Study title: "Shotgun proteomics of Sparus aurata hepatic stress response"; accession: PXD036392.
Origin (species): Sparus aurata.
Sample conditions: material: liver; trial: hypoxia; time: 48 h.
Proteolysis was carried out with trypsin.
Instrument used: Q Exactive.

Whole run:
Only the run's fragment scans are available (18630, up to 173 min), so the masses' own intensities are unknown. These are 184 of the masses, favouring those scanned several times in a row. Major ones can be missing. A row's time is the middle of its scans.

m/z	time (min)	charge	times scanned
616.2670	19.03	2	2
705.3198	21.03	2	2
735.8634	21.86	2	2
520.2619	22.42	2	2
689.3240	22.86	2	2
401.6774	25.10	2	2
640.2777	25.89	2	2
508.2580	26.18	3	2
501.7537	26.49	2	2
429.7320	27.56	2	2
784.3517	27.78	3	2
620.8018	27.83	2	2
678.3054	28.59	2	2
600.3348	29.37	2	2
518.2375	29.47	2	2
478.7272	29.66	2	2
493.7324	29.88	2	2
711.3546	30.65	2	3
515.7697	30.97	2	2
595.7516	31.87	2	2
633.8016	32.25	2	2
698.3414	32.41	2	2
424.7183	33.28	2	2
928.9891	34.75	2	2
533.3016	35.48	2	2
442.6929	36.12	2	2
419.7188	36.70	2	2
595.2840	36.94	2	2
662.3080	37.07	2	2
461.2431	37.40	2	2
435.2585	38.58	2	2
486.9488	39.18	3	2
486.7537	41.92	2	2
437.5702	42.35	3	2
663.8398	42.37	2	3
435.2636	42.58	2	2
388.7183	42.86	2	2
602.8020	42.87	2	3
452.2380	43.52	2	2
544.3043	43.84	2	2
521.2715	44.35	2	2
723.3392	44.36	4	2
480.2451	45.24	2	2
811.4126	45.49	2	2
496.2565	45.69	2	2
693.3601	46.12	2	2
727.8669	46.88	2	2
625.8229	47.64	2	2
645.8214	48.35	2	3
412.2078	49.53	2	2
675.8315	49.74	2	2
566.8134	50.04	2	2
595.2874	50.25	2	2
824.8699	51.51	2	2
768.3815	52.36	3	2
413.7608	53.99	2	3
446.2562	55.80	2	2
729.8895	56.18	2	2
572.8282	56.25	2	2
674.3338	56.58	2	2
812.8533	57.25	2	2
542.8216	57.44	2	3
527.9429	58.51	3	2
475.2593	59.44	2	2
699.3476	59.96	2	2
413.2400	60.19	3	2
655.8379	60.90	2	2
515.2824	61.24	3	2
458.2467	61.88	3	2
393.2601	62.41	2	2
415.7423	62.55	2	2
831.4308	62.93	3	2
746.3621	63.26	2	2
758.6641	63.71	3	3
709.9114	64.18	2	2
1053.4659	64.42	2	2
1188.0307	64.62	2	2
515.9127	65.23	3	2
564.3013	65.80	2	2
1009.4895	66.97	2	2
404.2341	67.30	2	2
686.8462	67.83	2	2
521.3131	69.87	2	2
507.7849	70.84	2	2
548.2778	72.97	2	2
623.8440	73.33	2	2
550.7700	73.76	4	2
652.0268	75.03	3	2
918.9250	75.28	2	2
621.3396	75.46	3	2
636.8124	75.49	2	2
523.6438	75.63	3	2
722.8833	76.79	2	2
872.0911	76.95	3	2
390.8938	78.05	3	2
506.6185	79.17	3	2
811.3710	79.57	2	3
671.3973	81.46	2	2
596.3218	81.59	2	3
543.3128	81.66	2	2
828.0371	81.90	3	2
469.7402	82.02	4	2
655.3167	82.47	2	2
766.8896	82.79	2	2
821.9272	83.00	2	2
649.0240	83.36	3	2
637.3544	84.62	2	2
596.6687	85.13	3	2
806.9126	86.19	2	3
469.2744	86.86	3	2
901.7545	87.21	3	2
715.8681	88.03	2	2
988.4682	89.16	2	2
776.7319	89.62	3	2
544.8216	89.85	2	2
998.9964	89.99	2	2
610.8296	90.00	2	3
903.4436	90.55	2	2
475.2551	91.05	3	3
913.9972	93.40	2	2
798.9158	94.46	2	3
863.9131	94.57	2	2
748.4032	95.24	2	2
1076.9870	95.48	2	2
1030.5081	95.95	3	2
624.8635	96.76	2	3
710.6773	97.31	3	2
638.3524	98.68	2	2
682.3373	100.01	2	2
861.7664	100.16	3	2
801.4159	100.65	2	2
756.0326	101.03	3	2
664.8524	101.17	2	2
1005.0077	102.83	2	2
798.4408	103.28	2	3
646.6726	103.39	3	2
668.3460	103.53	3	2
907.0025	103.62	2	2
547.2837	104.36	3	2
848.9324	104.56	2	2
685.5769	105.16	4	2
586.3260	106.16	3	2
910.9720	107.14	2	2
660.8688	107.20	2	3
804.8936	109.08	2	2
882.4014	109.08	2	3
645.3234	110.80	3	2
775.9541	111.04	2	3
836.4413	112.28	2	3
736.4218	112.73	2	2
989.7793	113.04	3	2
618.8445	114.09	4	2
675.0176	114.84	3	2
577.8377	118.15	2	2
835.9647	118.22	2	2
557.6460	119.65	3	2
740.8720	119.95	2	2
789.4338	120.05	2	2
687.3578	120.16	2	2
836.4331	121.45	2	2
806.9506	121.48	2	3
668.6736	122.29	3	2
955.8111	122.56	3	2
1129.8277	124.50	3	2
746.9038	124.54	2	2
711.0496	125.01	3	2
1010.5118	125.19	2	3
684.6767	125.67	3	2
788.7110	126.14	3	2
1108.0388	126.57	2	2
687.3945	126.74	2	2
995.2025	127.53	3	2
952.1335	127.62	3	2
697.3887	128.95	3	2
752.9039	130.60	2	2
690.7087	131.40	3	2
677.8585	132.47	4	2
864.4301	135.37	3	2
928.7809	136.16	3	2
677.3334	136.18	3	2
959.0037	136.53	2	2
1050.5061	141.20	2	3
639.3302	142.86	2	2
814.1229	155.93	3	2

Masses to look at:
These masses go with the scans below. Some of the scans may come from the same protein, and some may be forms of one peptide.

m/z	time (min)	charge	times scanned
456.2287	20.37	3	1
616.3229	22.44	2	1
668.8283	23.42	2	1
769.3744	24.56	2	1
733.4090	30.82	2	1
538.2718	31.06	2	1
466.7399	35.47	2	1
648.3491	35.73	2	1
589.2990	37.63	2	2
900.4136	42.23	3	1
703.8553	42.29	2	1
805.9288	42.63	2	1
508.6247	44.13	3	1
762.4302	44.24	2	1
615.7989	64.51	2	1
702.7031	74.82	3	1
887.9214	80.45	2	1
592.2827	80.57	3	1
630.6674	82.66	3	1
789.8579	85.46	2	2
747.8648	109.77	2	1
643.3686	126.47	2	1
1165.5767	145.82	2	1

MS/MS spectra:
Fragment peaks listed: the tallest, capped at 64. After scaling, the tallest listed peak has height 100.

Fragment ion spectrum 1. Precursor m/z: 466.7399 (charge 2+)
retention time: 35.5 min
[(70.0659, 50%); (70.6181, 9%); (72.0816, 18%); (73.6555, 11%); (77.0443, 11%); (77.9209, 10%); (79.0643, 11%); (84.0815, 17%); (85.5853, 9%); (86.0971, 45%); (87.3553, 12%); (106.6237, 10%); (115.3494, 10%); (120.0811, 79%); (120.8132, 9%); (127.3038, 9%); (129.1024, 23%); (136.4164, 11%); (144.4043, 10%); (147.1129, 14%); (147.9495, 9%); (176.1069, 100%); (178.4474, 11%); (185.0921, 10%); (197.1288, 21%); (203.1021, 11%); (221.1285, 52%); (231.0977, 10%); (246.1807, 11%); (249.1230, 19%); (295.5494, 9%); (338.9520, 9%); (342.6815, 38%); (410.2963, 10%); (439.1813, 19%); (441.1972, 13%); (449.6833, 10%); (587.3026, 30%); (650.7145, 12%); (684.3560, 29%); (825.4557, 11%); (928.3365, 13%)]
Potential peptides:
1) FTPPDEVK (good)
Peak labels: {"P immonium": 70.0659, "V immonium": 72.0816, "K-17 immonium": 84.0815, "F immonium": 120.0811, "y1-18": 129.1024, "y1": 147.1129, "a2": 221.1285, "y2": 246.1807, "b2": 249.1230, "y6^2+": 342.6815, "int. PPDE": 439.1813, "int. PDEV": 441.1972, "y5": 587.3026, "y6": 684.3560}

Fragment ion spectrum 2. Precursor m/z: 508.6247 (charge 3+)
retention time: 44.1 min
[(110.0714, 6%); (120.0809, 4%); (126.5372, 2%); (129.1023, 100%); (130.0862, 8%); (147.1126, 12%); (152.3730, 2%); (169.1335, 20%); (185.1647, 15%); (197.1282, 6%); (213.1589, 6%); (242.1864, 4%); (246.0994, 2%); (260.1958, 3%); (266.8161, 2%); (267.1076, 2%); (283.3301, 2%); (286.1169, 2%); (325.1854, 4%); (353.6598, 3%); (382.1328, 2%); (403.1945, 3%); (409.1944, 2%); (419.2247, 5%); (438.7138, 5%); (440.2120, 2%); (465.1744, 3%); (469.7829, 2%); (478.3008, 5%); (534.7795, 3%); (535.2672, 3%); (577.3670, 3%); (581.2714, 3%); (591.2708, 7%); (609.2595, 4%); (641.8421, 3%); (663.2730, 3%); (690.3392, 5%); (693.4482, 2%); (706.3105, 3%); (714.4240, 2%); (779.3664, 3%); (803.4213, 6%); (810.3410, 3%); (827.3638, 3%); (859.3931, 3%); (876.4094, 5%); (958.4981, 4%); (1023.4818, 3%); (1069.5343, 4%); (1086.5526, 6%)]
Potential peptides:
1) LKPVQDEHVAFIK (firm)
Peak labels: {"H immonium": 110.0714, "F immonium": 120.0809, "y1-18": 129.1023, "y1-17": 130.0862, "y1": 147.1126, "b2": 242.1864, "y2": 260.1958, "int. PVQ": 325.1854, "int. DEH": 382.1328, "int. PVQD": 440.2120, "y4": 478.3008, "y9-18^2+": 534.7795, "y9-17^2+": 535.2672, "y5": 577.3670, "y11^2+": 641.8421, "int. PVQDEH": 706.3105, "y6": 714.4240, "y8": 958.4981, "y9-17": 1069.5343, "y9": 1086.5526}

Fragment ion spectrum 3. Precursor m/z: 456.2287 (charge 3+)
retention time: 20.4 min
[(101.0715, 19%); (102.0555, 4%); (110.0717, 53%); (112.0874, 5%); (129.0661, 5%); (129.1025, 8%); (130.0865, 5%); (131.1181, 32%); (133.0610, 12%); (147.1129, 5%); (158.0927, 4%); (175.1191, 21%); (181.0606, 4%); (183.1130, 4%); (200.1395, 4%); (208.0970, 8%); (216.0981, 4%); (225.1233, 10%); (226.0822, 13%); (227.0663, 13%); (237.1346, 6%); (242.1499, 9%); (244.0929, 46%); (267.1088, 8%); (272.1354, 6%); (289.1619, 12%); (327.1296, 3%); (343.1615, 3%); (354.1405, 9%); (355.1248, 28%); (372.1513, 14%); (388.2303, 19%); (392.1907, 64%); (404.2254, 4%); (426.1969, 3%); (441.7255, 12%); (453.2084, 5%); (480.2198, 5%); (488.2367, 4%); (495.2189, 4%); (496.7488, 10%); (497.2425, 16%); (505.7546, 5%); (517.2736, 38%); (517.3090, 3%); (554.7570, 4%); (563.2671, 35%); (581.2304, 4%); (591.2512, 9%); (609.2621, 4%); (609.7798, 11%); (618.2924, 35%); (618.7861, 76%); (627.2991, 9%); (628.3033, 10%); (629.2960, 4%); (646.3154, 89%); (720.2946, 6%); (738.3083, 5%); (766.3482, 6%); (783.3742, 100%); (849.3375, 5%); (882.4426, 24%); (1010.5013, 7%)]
Potential peptides:
1) IQDQVHEEVNR (firm)
Peak labels: {"Q immonium": 101.0715, "E immonium": 102.0555, "H immonium": 110.0717, "R-17 immonium": 112.0874, "y1-17": 158.0927, "y1": 175.1191, "int. QD-28": 216.0981, "b2-17": 225.1233, "int. VH": 237.1346, "b2": 242.1499, "int. QD": 244.0929, "int. HE": 267.1088, "y2-17": 272.1354, "y2": 289.1619, "int. DQV": 343.1615, "int. QDQ": 372.1513, "y3": 388.2303, "y6^2+": 392.1907, "y7^2+": 441.7255, "int. DQVH": 480.2198, "int. VHEE": 495.2189, "y8-18^2+": 496.7488, "y8-17^2+": 497.2425, "y8^2+": 505.7546, "y4": 517.2736, "y9-17^2+": 554.7570, "y9^2+": 563.2671, "y10-18^2+": 618.2924, "y10-17^2+": 618.7861, "y10^2+": 627.2991, "y5-18": 628.3033, "y5": 646.3154, "y6-17": 766.3482, "y6": 783.3742, "y7": 882.4426, "y8": 1010.5013}

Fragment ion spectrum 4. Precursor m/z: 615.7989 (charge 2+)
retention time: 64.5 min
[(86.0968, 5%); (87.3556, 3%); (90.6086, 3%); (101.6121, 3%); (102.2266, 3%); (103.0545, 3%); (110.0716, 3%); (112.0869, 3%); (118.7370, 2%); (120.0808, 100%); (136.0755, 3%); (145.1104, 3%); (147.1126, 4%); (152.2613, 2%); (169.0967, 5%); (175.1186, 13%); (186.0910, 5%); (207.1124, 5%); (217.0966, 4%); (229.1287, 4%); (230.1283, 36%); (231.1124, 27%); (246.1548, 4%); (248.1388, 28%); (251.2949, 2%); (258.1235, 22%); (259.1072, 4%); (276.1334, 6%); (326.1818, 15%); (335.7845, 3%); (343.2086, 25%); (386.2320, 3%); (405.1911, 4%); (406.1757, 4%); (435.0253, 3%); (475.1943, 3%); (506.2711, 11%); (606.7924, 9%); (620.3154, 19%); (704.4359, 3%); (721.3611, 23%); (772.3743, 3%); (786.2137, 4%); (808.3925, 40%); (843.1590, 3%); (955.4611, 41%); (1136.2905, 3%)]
Potential peptides:
1) QFFSTNYPAR (firm)
Peak labels: {"R-17 immonium": 112.0869, "F immonium": 120.0808, "Y immonium": 136.0755, "int. PA": 169.0967, "y1": 175.1186, "y2-17": 229.1287, "y2": 246.1548, "a2": 248.1388, "b2-18": 258.1235, "b2-17": 259.1072, "b2": 276.1334, "y3-17": 326.1818, "y3": 343.2086, "b3-18": 405.1911, "b3-17": 406.1757, "y4": 506.2711, "precursor-18^2+": 606.7924, "y5": 620.3154, "y6": 721.3611, "y7": 808.3925, "y8": 955.4611}

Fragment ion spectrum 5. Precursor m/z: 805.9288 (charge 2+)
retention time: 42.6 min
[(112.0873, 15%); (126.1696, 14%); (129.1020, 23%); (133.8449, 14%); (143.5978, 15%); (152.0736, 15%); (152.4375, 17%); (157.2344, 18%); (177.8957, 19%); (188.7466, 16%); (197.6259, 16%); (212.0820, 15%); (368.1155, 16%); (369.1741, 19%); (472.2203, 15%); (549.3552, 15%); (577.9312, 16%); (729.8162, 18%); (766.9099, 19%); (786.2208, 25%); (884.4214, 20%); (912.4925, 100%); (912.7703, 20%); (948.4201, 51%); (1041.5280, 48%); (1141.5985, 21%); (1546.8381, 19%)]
Potential peptides:
1) KGDGLVEPGLASGPSAR (tentative)
Peak labels: {"R-17 immonium": 112.0873, "y10": 912.4925, "y11": 1041.5280}

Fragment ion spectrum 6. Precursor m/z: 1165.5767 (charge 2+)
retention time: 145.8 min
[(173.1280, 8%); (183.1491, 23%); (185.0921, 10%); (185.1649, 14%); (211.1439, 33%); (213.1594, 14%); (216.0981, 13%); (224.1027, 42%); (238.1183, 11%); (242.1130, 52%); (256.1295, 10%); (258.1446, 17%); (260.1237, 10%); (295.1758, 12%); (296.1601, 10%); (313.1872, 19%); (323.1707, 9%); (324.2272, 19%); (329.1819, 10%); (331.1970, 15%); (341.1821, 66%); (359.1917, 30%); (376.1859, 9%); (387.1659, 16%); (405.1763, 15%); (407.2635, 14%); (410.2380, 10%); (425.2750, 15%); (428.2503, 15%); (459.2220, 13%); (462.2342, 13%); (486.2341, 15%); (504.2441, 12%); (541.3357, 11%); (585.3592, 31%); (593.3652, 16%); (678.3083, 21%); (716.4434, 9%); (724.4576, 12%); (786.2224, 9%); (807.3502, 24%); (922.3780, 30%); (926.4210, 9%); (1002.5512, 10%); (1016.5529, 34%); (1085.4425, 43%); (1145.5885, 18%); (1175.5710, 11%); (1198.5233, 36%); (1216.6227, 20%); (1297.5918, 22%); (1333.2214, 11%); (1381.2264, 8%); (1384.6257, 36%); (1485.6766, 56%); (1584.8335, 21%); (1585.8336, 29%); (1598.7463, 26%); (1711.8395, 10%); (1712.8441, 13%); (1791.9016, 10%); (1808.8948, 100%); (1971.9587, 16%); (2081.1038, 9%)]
Potential peptides:
1) GTTVYPLLTSVLYDESEWEK (firm)
Peak labels: {"int. PL-28": 183.1491, "int. VL-28": 185.1649, "int. PL": 211.1439, "int. VL": 213.1594, "b3-18": 242.1130, "y2-18": 258.1446, "b3": 260.1237, "int. PLL": 324.2272, "a4": 331.1970, "b4-18": 341.1821, "b4": 359.1917, "int. PLLT": 425.2750, "y3": 462.2342, "b5-18": 504.2441, "y5": 678.3083, "y6": 807.3502, "y7": 922.3780, "y8": 1085.4425, "y9": 1198.5233, "y10": 1297.5918, "y11": 1384.6257, "y12": 1485.6766, "y13": 1598.7463, "y14": 1711.8395, "y14 M+1": 1712.8441, "y15": 1808.8948, "y16": 1971.9587}

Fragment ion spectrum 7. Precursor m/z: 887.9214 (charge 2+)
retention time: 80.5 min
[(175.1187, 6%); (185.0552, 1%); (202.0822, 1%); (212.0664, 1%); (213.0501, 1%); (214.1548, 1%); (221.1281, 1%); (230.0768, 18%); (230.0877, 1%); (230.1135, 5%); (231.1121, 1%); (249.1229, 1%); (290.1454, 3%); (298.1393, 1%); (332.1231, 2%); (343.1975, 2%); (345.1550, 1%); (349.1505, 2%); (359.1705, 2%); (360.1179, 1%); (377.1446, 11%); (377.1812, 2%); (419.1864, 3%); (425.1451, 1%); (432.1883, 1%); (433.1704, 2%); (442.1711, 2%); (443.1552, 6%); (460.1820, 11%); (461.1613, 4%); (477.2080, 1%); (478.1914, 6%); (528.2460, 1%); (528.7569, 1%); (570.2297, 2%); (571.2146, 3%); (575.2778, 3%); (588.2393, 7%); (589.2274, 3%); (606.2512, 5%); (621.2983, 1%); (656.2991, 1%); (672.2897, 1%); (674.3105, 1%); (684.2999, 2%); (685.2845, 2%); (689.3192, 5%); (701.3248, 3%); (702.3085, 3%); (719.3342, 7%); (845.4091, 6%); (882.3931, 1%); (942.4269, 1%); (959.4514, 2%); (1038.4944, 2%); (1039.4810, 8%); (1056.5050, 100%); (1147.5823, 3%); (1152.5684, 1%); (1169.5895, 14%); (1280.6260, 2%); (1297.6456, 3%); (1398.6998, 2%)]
Potential peptides:
1) DNFTQIPNGVNGVEDR (firm)
Peak labels: {"y1": 175.1187, "a2": 202.0822, "b2-18": 212.0664, "b2-17": 213.0501, "int. FT-28": 221.1281, "b2": 230.0768, "int. TQ": 230.1135, "int. FT-18": 231.1121, "int. FT": 249.1229, "y2": 290.1454, "int. TQI": 343.1975, "a3": 349.1505, "int. FTQ-18": 359.1705, "b3-17": 360.1179, "b3": 377.1446, "int. FTQ": 377.1812, "y3": 419.1864, "b4-18": 460.1820, "b4-17": 461.1613, "b4": 478.1914, "y10^2+": 528.7569, "y5": 575.2778, "b5-18": 588.2393, "b5-17": 589.2274, "b5": 606.2512, "y6-17": 672.2897, "y6": 689.3192, "b6-18": 701.3248, "b6-17": 702.3085, "b6": 719.3342, "y8": 845.4091, "y9-17": 942.4269, "y9": 959.4514, "y10-18": 1038.4944, "y10-17": 1039.4810, "y10": 1056.5050, "y11-17": 1152.5684, "y11": 1169.5895, "y12-17": 1280.6260, "y12": 1297.6456, "y13": 1398.6998}

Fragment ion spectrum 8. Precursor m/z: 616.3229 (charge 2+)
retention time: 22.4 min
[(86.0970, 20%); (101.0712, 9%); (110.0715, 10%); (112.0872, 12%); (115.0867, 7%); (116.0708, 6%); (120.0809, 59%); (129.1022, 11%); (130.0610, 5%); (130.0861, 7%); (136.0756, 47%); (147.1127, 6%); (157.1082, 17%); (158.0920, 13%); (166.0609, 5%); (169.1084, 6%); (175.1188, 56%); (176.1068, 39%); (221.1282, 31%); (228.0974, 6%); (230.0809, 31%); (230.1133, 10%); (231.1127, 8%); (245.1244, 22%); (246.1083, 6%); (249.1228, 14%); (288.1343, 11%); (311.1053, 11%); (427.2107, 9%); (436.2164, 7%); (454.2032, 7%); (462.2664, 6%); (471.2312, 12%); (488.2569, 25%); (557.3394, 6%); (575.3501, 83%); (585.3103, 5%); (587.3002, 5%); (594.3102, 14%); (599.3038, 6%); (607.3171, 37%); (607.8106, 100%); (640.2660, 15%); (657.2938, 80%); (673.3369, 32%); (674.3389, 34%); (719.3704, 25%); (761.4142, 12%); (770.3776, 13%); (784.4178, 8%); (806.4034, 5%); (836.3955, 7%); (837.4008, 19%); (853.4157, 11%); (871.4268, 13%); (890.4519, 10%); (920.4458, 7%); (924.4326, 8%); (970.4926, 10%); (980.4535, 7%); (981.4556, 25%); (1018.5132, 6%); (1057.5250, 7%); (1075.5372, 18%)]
Potential peptides:
1) RGGAEADLTVSR (firm)
Peak labels: {"L/I immonium": 86.0970, "R-17 immonium": 112.0872, "y1-18": 157.1082, "y1-17": 158.0920, "y1": 175.1188, "y2-17": 245.1244, "b9-18^2+": 427.2107, "b9^2+": 436.2164, "b5-17": 454.2032, "y4": 462.2664, "b5": 471.2312, "y5-18": 557.3394, "y5": 575.3501, "precursor-18^2+": 607.3171, "precursor-17^2+": 607.8106, "b7-17": 640.2660, "b7": 657.2938, "y7": 761.4142, "b8": 770.3776, "b9-18": 853.4157, "b9": 871.4268, "y8": 890.4519, "b10": 970.4926, "y10": 1018.5132, "b11": 1057.5250, "y11": 1075.5372}
Looks chimeric with: FTGSYGQGGAQR [z=2] - b2 249.1228, y5 488.2569, y7 673.3369, y8 836.3955, y10 980.4535

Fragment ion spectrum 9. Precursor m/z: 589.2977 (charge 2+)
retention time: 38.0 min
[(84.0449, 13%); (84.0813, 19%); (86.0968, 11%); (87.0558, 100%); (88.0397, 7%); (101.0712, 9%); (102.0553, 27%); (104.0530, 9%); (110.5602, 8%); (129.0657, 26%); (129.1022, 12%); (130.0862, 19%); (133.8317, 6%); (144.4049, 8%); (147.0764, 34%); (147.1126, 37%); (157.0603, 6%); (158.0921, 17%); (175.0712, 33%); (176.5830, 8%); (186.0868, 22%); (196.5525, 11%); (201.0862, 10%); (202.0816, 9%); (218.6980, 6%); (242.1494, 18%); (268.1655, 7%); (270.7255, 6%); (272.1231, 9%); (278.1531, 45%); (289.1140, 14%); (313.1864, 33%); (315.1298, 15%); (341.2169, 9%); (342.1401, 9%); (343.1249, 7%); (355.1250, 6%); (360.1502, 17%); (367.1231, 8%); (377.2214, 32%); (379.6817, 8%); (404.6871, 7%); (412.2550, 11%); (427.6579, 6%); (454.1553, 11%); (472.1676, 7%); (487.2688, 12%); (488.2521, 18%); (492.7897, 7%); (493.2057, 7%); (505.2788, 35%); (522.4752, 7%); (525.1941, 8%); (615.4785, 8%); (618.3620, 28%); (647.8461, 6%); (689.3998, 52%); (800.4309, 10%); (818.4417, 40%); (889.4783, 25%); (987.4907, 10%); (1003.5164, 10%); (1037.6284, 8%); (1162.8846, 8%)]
Potential peptides:
1) SSNAEAIQVMK (firm)
Peak labels: {"E-18 immonium": 84.0449, "K-17 immonium": 84.0813, "L/I immonium": 86.0968, "N immonium": 87.0558, "Q immonium": 101.0712, "E immonium": 102.0553, "M immonium": 104.0530, "y1-18": 129.1022, "y1-17": 130.0862, "a2": 147.0764, "y1": 147.1126, "b2-18": 157.0603, "int. NA-28": 158.0921, "b2": 175.0712, "int. NA": 186.0868, "int. AE": 201.0862, "int. SN": 202.0816, "int. IQ": 242.1494, "int. AEA": 272.1231, "y2": 278.1531, "b3": 289.1140, "int. AIQ": 313.1864, "int. NAE": 315.1298, "int. IQV": 341.2169, "b4-18": 342.1401, "b4-17": 343.1249, "b4": 360.1502, "y3": 377.2214, "int. AIQV": 412.2550, "b5-17": 472.1676, "y4-18": 487.2688, "y4-17": 488.2521, "y4": 505.2788, "y5": 618.3620, "y6": 689.3998, "y7-18": 800.4309, "y7": 818.4417, "y8": 889.4783, "y9": 1003.5164}

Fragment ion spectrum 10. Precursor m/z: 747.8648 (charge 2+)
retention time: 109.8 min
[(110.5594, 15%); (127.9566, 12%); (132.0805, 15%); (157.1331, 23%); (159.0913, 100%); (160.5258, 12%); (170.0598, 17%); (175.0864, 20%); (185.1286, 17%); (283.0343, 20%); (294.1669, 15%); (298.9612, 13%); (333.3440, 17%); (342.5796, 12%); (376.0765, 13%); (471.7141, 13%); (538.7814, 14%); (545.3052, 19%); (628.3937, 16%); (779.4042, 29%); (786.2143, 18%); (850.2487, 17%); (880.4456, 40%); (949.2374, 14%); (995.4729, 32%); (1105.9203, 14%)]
Potential peptides:
1) ALWEDTSFQLER (good)
Peak labels: {"a2": 157.1331, "W immonium": 159.0913, "b2": 185.1286, "y4": 545.3052, "y6": 779.4042, "y7": 880.4456, "y8": 995.4729}

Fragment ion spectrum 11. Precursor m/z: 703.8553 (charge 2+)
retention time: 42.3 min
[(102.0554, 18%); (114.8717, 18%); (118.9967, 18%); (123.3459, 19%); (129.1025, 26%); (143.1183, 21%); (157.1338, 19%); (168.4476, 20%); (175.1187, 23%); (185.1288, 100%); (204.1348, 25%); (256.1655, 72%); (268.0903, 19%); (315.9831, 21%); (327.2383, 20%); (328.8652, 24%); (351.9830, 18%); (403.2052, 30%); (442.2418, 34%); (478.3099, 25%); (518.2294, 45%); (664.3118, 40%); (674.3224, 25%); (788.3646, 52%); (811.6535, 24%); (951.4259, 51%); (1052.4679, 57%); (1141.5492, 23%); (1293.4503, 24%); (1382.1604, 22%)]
Potential peptides:
1) LAAVTYNGVDNNR (firm)
Peak labels: {"a2": 157.1338, "y1": 175.1187, "b2": 185.1288, "b3": 256.1655, "y3": 403.2052, "y4": 518.2294, "y6": 674.3224, "y7": 788.3646, "y8": 951.4259, "y9": 1052.4679}

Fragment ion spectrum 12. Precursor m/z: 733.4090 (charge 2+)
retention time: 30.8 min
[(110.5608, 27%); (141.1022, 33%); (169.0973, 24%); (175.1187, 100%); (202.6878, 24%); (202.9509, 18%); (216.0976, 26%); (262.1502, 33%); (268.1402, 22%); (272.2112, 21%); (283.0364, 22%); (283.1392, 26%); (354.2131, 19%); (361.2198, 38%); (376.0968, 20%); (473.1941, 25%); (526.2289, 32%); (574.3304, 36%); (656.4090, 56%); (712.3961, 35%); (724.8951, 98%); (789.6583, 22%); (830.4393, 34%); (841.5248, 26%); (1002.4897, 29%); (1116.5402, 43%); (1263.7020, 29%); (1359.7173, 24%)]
Potential peptides:
1) [Gln->pyro-Glu]-QREEVGKPTAVIR (good)
Peak labels: {"y1": 175.1187, "b2": 268.1402, "b4": 526.2289, "y6": 656.4090, "precursor-17^2+": 724.8951, "y8": 841.5248}
Looks chimeric with: TNETGAAAAEPANGDQQNVVSR [z=3] - b2 216.0976, y2 262.1502, y3 361.2198, y5 574.3304, y9 1002.4897, y10 1116.5402

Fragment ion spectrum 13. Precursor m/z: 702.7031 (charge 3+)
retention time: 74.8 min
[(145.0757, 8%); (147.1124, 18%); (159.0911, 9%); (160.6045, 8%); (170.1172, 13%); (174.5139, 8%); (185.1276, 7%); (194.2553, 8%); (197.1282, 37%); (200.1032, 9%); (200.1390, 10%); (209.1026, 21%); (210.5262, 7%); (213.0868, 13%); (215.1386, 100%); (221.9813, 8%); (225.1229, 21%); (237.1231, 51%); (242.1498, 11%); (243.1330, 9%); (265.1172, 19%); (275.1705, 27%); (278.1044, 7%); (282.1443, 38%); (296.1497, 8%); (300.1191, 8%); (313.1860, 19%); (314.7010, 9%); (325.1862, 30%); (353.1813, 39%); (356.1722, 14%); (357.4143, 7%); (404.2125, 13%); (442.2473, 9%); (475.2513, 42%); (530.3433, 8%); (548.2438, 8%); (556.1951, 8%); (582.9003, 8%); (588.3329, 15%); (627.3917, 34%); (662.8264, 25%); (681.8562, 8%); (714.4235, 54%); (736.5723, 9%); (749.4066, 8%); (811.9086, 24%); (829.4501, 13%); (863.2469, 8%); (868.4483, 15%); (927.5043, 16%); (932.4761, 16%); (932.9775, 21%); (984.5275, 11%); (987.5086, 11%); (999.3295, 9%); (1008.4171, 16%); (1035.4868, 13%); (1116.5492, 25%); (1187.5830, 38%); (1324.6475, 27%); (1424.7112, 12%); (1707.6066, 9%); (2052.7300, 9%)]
Potential peptides:
1) EIGAIAQVHAENGDLIAEGAK (good)
Peak labels: {"y1": 147.1124, "int. AI": 185.1276, "int. AQ": 200.1032, "y2-18": 200.1390, "int. HA": 209.1026, "a2": 215.1386, "b2-18": 225.1229, "int. IGA": 242.1498, "b2": 243.1330, "y3": 275.1705, "b3-18": 282.1443, "int. IAQ": 313.1860, "b4-18": 353.1813, "y4": 404.2125, "y5": 475.2513, "y6": 588.3329, "y13^2+": 662.8264, "y16^2+": 811.9086, "y17^2+": 868.4483, "y19^2+": 932.4761, "y19^2+ M+1": 932.9775, "y10": 987.5086, "y11": 1116.5492, "y12": 1187.5830, "y13": 1324.6475}
Looks chimeric with: TYFAHWSDLGPDSPQVRK [z=3] - b2 265.1172, y4 530.3433, y5 627.3917, y6 714.4235, y7 829.4501, b8 1008.4171

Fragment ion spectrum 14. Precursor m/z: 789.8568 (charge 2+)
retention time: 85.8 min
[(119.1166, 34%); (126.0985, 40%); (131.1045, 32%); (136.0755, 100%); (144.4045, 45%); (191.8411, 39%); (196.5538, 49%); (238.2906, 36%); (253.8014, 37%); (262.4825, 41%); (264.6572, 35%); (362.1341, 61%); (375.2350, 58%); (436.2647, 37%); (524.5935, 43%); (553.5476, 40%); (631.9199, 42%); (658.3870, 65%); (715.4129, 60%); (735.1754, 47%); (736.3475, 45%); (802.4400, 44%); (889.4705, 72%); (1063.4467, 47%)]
Potential peptides:
1) [Acetyl]-SYSYM[Oxidation]SSGPSVISR (good)
Peak labels: {"Y immonium": 136.0755, "b3-18": 362.1341, "y3": 375.2350, "y6": 658.3870, "y7": 715.4129, "y8": 802.4400, "y9": 889.4705}

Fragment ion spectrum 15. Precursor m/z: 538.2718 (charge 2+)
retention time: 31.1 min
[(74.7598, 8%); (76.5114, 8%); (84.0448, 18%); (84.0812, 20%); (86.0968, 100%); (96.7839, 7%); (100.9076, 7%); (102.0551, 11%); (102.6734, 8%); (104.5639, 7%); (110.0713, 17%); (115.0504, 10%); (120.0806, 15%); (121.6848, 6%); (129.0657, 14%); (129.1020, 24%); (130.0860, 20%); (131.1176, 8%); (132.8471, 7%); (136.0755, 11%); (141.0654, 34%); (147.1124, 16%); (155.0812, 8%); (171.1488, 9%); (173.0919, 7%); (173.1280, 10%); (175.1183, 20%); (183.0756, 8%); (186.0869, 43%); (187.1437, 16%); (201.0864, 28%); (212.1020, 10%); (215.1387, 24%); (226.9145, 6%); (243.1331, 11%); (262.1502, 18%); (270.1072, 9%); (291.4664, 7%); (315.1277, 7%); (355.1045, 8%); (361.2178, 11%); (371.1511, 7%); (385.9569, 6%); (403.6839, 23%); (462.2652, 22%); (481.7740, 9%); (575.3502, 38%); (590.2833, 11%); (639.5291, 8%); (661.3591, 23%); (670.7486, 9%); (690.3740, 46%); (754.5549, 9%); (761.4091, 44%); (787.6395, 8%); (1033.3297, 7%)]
Relative to scan 8, the neutral mass is about 156.10 Da lighter. Recurring here: that scan's y1, y4, y5 and y7. Moved by the same mass: scan 8's b5 to 315.1277 (b4 here).
Potential peptides:
1) GGAEADLTVSR (firm)
Peak labels: {"E-18 immonium": 84.0448, "L/I immonium": 86.0968, "E immonium": 102.0551, "b2": 115.0504, "y1": 175.1183, "b3": 186.0869, "y2": 262.1502, "b4": 315.1277, "y3": 361.2178, "y4": 462.2652, "y5": 575.3502, "y6": 690.3740, "y7": 761.4091}

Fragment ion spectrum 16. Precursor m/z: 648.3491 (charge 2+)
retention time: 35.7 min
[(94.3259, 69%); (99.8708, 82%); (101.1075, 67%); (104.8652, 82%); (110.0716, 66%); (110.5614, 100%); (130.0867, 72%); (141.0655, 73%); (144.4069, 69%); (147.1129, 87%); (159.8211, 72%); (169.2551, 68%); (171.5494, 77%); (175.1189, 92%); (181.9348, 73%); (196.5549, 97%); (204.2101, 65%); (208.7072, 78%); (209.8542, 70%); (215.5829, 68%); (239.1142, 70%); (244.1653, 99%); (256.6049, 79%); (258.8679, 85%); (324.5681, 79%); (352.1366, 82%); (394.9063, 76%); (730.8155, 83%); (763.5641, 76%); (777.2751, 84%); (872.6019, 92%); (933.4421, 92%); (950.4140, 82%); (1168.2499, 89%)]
Potential peptides: no reliable match

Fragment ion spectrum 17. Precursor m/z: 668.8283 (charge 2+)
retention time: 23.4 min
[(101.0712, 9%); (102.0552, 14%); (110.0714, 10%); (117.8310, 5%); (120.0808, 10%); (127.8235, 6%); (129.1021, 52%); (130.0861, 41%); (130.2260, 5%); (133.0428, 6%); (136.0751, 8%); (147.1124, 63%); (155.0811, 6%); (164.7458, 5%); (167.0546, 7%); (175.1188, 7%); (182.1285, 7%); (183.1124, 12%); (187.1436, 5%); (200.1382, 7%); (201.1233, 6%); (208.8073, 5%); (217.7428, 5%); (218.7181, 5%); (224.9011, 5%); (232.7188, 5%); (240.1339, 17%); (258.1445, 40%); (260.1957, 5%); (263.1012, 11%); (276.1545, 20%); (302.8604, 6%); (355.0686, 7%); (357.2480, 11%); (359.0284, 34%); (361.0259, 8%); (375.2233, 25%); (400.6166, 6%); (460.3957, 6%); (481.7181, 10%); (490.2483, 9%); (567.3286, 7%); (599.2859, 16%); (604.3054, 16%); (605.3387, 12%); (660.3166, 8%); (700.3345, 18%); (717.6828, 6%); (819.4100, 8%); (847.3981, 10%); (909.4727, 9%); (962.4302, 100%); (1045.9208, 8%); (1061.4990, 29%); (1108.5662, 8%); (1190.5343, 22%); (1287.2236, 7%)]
Potential peptides:
1) ERQNATFDVEK (firm)
Peak labels: {"Q immonium": 101.0712, "a1": 102.0552, "F immonium": 120.0808, "y1-18": 129.1021, "y1-17": 130.0861, "y1": 147.1124, "y2-18": 258.1445, "int. FD": 263.1012, "y2": 276.1545, "y3": 375.2233, "b8^2+": 481.7181, "y4": 490.2483, "b5": 599.2859, "y10^2+": 604.3054, "precursor-17^2+": 660.3166, "b6": 700.3345, "a7": 819.4100, "b7": 847.3981, "b8": 962.4302, "b9": 1061.4990, "b10": 1190.5343}

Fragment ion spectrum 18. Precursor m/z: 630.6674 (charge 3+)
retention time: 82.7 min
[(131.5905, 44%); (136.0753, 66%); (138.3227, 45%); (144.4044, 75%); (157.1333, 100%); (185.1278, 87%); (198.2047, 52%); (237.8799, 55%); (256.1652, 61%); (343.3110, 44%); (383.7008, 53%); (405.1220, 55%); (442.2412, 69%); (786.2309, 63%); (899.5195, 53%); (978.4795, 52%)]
Potential peptides:
1) LAALSGASAVAAGAYGAHGFK (tentative)
Peak labels: {"Y immonium": 136.0753, "a2": 157.1333, "b2": 185.1278, "b3": 256.1652, "y10": 978.4795}

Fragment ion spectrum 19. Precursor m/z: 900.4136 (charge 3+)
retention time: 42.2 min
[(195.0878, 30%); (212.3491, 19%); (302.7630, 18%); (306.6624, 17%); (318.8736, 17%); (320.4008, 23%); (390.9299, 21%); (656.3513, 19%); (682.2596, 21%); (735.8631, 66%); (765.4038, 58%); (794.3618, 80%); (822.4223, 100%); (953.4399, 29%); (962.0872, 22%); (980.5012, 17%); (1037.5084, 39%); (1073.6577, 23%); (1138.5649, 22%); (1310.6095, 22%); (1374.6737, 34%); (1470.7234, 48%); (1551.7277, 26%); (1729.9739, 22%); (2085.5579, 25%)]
Potential peptides:
1) GHP[Oxidation]GLQGMP[Oxidation]GPSGPSGDTGSAGPNGPAGPR (speculative)
2) GHPGLQGM[Oxidation]P[Oxidation]GPSGPSGDTGSAGPNGPAGPR (speculative)
Peak labels, taking the likeliest candidate: {"b2": 195.0878, "y8": 765.4038, "b8": 794.3618, "y9": 822.4223, "y22^2+": 953.4399, "y11": 980.5012, "y12": 1037.5084, "y13": 1138.5649, "y15": 1310.6095, "y18": 1551.7277}

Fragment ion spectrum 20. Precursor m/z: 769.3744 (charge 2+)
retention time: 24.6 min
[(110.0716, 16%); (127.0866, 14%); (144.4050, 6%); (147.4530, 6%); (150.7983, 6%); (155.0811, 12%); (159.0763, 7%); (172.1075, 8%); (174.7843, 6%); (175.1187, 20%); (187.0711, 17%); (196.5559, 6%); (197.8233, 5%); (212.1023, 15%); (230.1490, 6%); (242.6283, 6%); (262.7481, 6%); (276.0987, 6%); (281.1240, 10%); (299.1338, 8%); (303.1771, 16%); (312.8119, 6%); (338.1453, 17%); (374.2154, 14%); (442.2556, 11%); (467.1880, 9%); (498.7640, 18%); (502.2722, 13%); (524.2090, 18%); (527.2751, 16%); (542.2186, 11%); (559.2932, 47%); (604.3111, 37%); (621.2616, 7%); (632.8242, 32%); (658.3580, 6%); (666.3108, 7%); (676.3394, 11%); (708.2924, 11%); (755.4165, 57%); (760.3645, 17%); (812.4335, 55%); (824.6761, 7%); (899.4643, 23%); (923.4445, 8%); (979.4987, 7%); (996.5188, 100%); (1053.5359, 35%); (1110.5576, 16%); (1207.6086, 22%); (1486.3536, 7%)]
Potential peptides:
1) GESGPGGPSGPVGQAGAR (firm)
Peak labels: {"int. GP-28": 127.0866, "int. GP": 155.0811, "a2": 159.0763, "y1": 175.1187, "b2": 187.0711, "int. GPG": 212.1023, "int. SGPG": 299.1338, "y3": 303.1771, "y4": 374.2154, "b6-18": 467.1880, "y11^2+": 498.7640, "y5": 502.2722, "b7-18": 524.2090, "y12^2+": 527.2751, "b7": 542.2186, "y6": 559.2932, "y14^2+": 604.3111, "b8-18": 621.2616, "y15^2+": 632.8242, "y7": 658.3580, "y16^2+": 676.3394, "b9-18": 708.2924, "y8": 755.4165, "precursor-18^2+": 760.3645, "y9": 812.4335, "y10": 899.4643, "y11-17": 979.4987, "y11": 996.5188, "y12": 1053.5359, "y13": 1110.5576, "y14": 1207.6086}

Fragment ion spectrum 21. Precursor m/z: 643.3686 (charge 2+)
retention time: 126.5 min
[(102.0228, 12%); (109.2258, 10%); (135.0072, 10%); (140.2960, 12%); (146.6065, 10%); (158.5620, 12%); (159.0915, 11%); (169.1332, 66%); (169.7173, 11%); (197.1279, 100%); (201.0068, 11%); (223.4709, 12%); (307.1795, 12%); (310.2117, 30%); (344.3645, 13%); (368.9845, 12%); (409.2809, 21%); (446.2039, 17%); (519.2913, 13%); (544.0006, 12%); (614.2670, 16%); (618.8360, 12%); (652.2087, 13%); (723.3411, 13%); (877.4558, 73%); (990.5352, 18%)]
Potential peptides:
1) VPVLPNFSWVK (fair)
Peak labels: {"W immonium": 159.0915, "a2": 169.1332, "b2": 197.1279, "int. PVL": 310.2117, "b4": 409.2809, "int. PNFS": 446.2039, "y4": 519.2913, "y7": 877.4558, "y8": 990.5352}

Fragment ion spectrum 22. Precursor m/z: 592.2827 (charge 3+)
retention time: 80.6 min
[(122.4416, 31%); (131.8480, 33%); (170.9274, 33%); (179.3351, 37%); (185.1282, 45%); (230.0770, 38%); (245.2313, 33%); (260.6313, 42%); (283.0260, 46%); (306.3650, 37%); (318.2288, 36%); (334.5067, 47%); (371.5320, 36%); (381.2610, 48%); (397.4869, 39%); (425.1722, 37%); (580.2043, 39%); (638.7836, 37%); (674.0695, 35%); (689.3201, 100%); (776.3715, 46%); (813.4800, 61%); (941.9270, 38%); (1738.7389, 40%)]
Potential peptides:
1) DNFTQIPNGVNGVEDR (tentative)
Peak labels: {"b2": 230.0770, "y6": 689.3201}

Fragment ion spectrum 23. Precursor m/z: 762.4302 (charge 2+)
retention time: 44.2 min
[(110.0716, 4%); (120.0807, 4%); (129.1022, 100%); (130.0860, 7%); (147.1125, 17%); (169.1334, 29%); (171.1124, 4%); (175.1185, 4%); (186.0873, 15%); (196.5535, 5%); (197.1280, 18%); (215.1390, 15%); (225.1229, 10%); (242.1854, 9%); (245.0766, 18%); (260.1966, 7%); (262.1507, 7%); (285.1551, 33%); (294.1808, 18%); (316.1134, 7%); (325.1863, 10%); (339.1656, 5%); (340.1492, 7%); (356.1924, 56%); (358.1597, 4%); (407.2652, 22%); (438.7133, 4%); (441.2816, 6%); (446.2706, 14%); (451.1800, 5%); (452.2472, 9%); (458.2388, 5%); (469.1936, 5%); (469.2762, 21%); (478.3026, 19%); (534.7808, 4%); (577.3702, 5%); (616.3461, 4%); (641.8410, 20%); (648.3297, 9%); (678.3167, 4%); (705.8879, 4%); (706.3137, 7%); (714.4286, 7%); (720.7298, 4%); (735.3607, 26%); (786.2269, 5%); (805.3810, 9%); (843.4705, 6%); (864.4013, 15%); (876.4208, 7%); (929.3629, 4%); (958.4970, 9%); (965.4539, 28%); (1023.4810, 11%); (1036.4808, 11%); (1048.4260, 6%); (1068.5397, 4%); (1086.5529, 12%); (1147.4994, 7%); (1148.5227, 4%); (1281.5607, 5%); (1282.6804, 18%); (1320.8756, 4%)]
The same neutral mass as scan 2, at another charge and at about the same time. Shared peaks include that scan's y1, y2, y4, y5, y6, y8, y9 and y11^2+.
Potential peptides:
1) LKPVQDEHVAFIK (firm)
Peak labels: {"H immonium": 110.0716, "F immonium": 120.0807, "y1-18": 129.1022, "y1-17": 130.0860, "y1": 147.1125, "b2": 242.1854, "y2": 260.1966, "int. PVQ": 325.1863, "y3": 407.2652, "y4": 478.3026, "y9-18^2+": 534.7808, "y5": 577.3702, "y11^2+": 641.8410, "y12^2+": 705.8879, "int. PVQDEH": 706.3137, "y6": 714.4286, "y7": 843.4705, "y8": 958.4970, "y9-18": 1068.5397, "y9": 1086.5529, "y11": 1282.6804}
Looks chimeric with: ELDEATESSDALSR [z=2] - y1 175.1185, y2 262.1507, b3 358.1597, y4 446.2706, y6 648.3297, y7 735.3607, y8 864.4013, y9 965.4539

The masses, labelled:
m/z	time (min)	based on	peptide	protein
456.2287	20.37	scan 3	IQDQVHEEVNR	Uncharacterized protein (A0A671X3S2)
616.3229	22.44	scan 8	RGGAEADLTVSR	SARDH
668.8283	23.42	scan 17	ERQNATFDVEK	ACOX1
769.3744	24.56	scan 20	GESGPGGPSGPVGQAGAR	COL1A2
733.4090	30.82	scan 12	[Gln->pyro-Glu]-QREEVGKPTAVIR	DPYS
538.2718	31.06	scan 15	GGAEADLTVSR	SARDH
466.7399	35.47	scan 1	FTPPDEVK	Zgc:162396 (A0A671VYS5)
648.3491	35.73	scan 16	no label	-
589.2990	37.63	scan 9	SSNAEAIQVMK	CTRB2
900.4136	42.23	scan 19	GHP[Oxidation]GLQGMP[Oxidation]GPSGPSGDTGSAGPNGPAGPR (only a guess)	COL1A2, if the peptide is right
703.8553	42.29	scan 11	LAAVTYNGVDNNR	SEPTIN7
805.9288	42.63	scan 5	KGDGLVEPGLASGPSAR (uncertain)	EHHADH, if the peptide is right
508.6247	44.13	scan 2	LKPVQDEHVAFIK	CPB1
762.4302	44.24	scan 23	LKPVQDEHVAFIK	CPB1
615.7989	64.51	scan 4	QFFSTNYPAR	RIDA
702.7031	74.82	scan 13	EIGAIAQVHAENGDLIAEGAK	DPYS
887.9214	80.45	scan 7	DNFTQIPNGVNGVEDR	DPYS
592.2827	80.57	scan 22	DNFTQIPNGVNGVEDR (uncertain)	DPYS, if the peptide is right
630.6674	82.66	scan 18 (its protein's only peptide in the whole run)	LAALSGASAVAAGAYGAHGFK (uncertain)	TMEM256, if the peptide is right (rests on one peptide)
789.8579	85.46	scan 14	[Acetyl]-SYSYM[Oxidation]SSGPSVISR	krt94 (or a close relative)
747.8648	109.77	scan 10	ALWEDTSFQLER	PFAS
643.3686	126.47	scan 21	VPVLPNFSWVK (uncertain)	ARG1, if the peptide is right
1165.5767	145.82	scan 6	GTTVYPLLTSVLYDESEWEK	Uncharacterized protein (A0A671X3S2)

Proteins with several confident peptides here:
- Scans 3 and 6: 2 peptides of Uncharacterized protein (LOC115574503, A0A671X3S2). These scans cover residues 335-345 and 399-418 of its 507 residues.
- Scans 7, 12 and 13: 3 peptides of Dihydropyrimidinase (DPYS, A0A671VFD2). These scans cover residues 180-200, 336-351 and 474-486 of its 504 residues. Scan 22 may belong here too.
- Scans 8 and 15: 2 peptides of Sarcosine dehydrogenase, mitochondrial (SARDH, A0A671X3W7). These scans cover residues 616-627 of its 921 residues.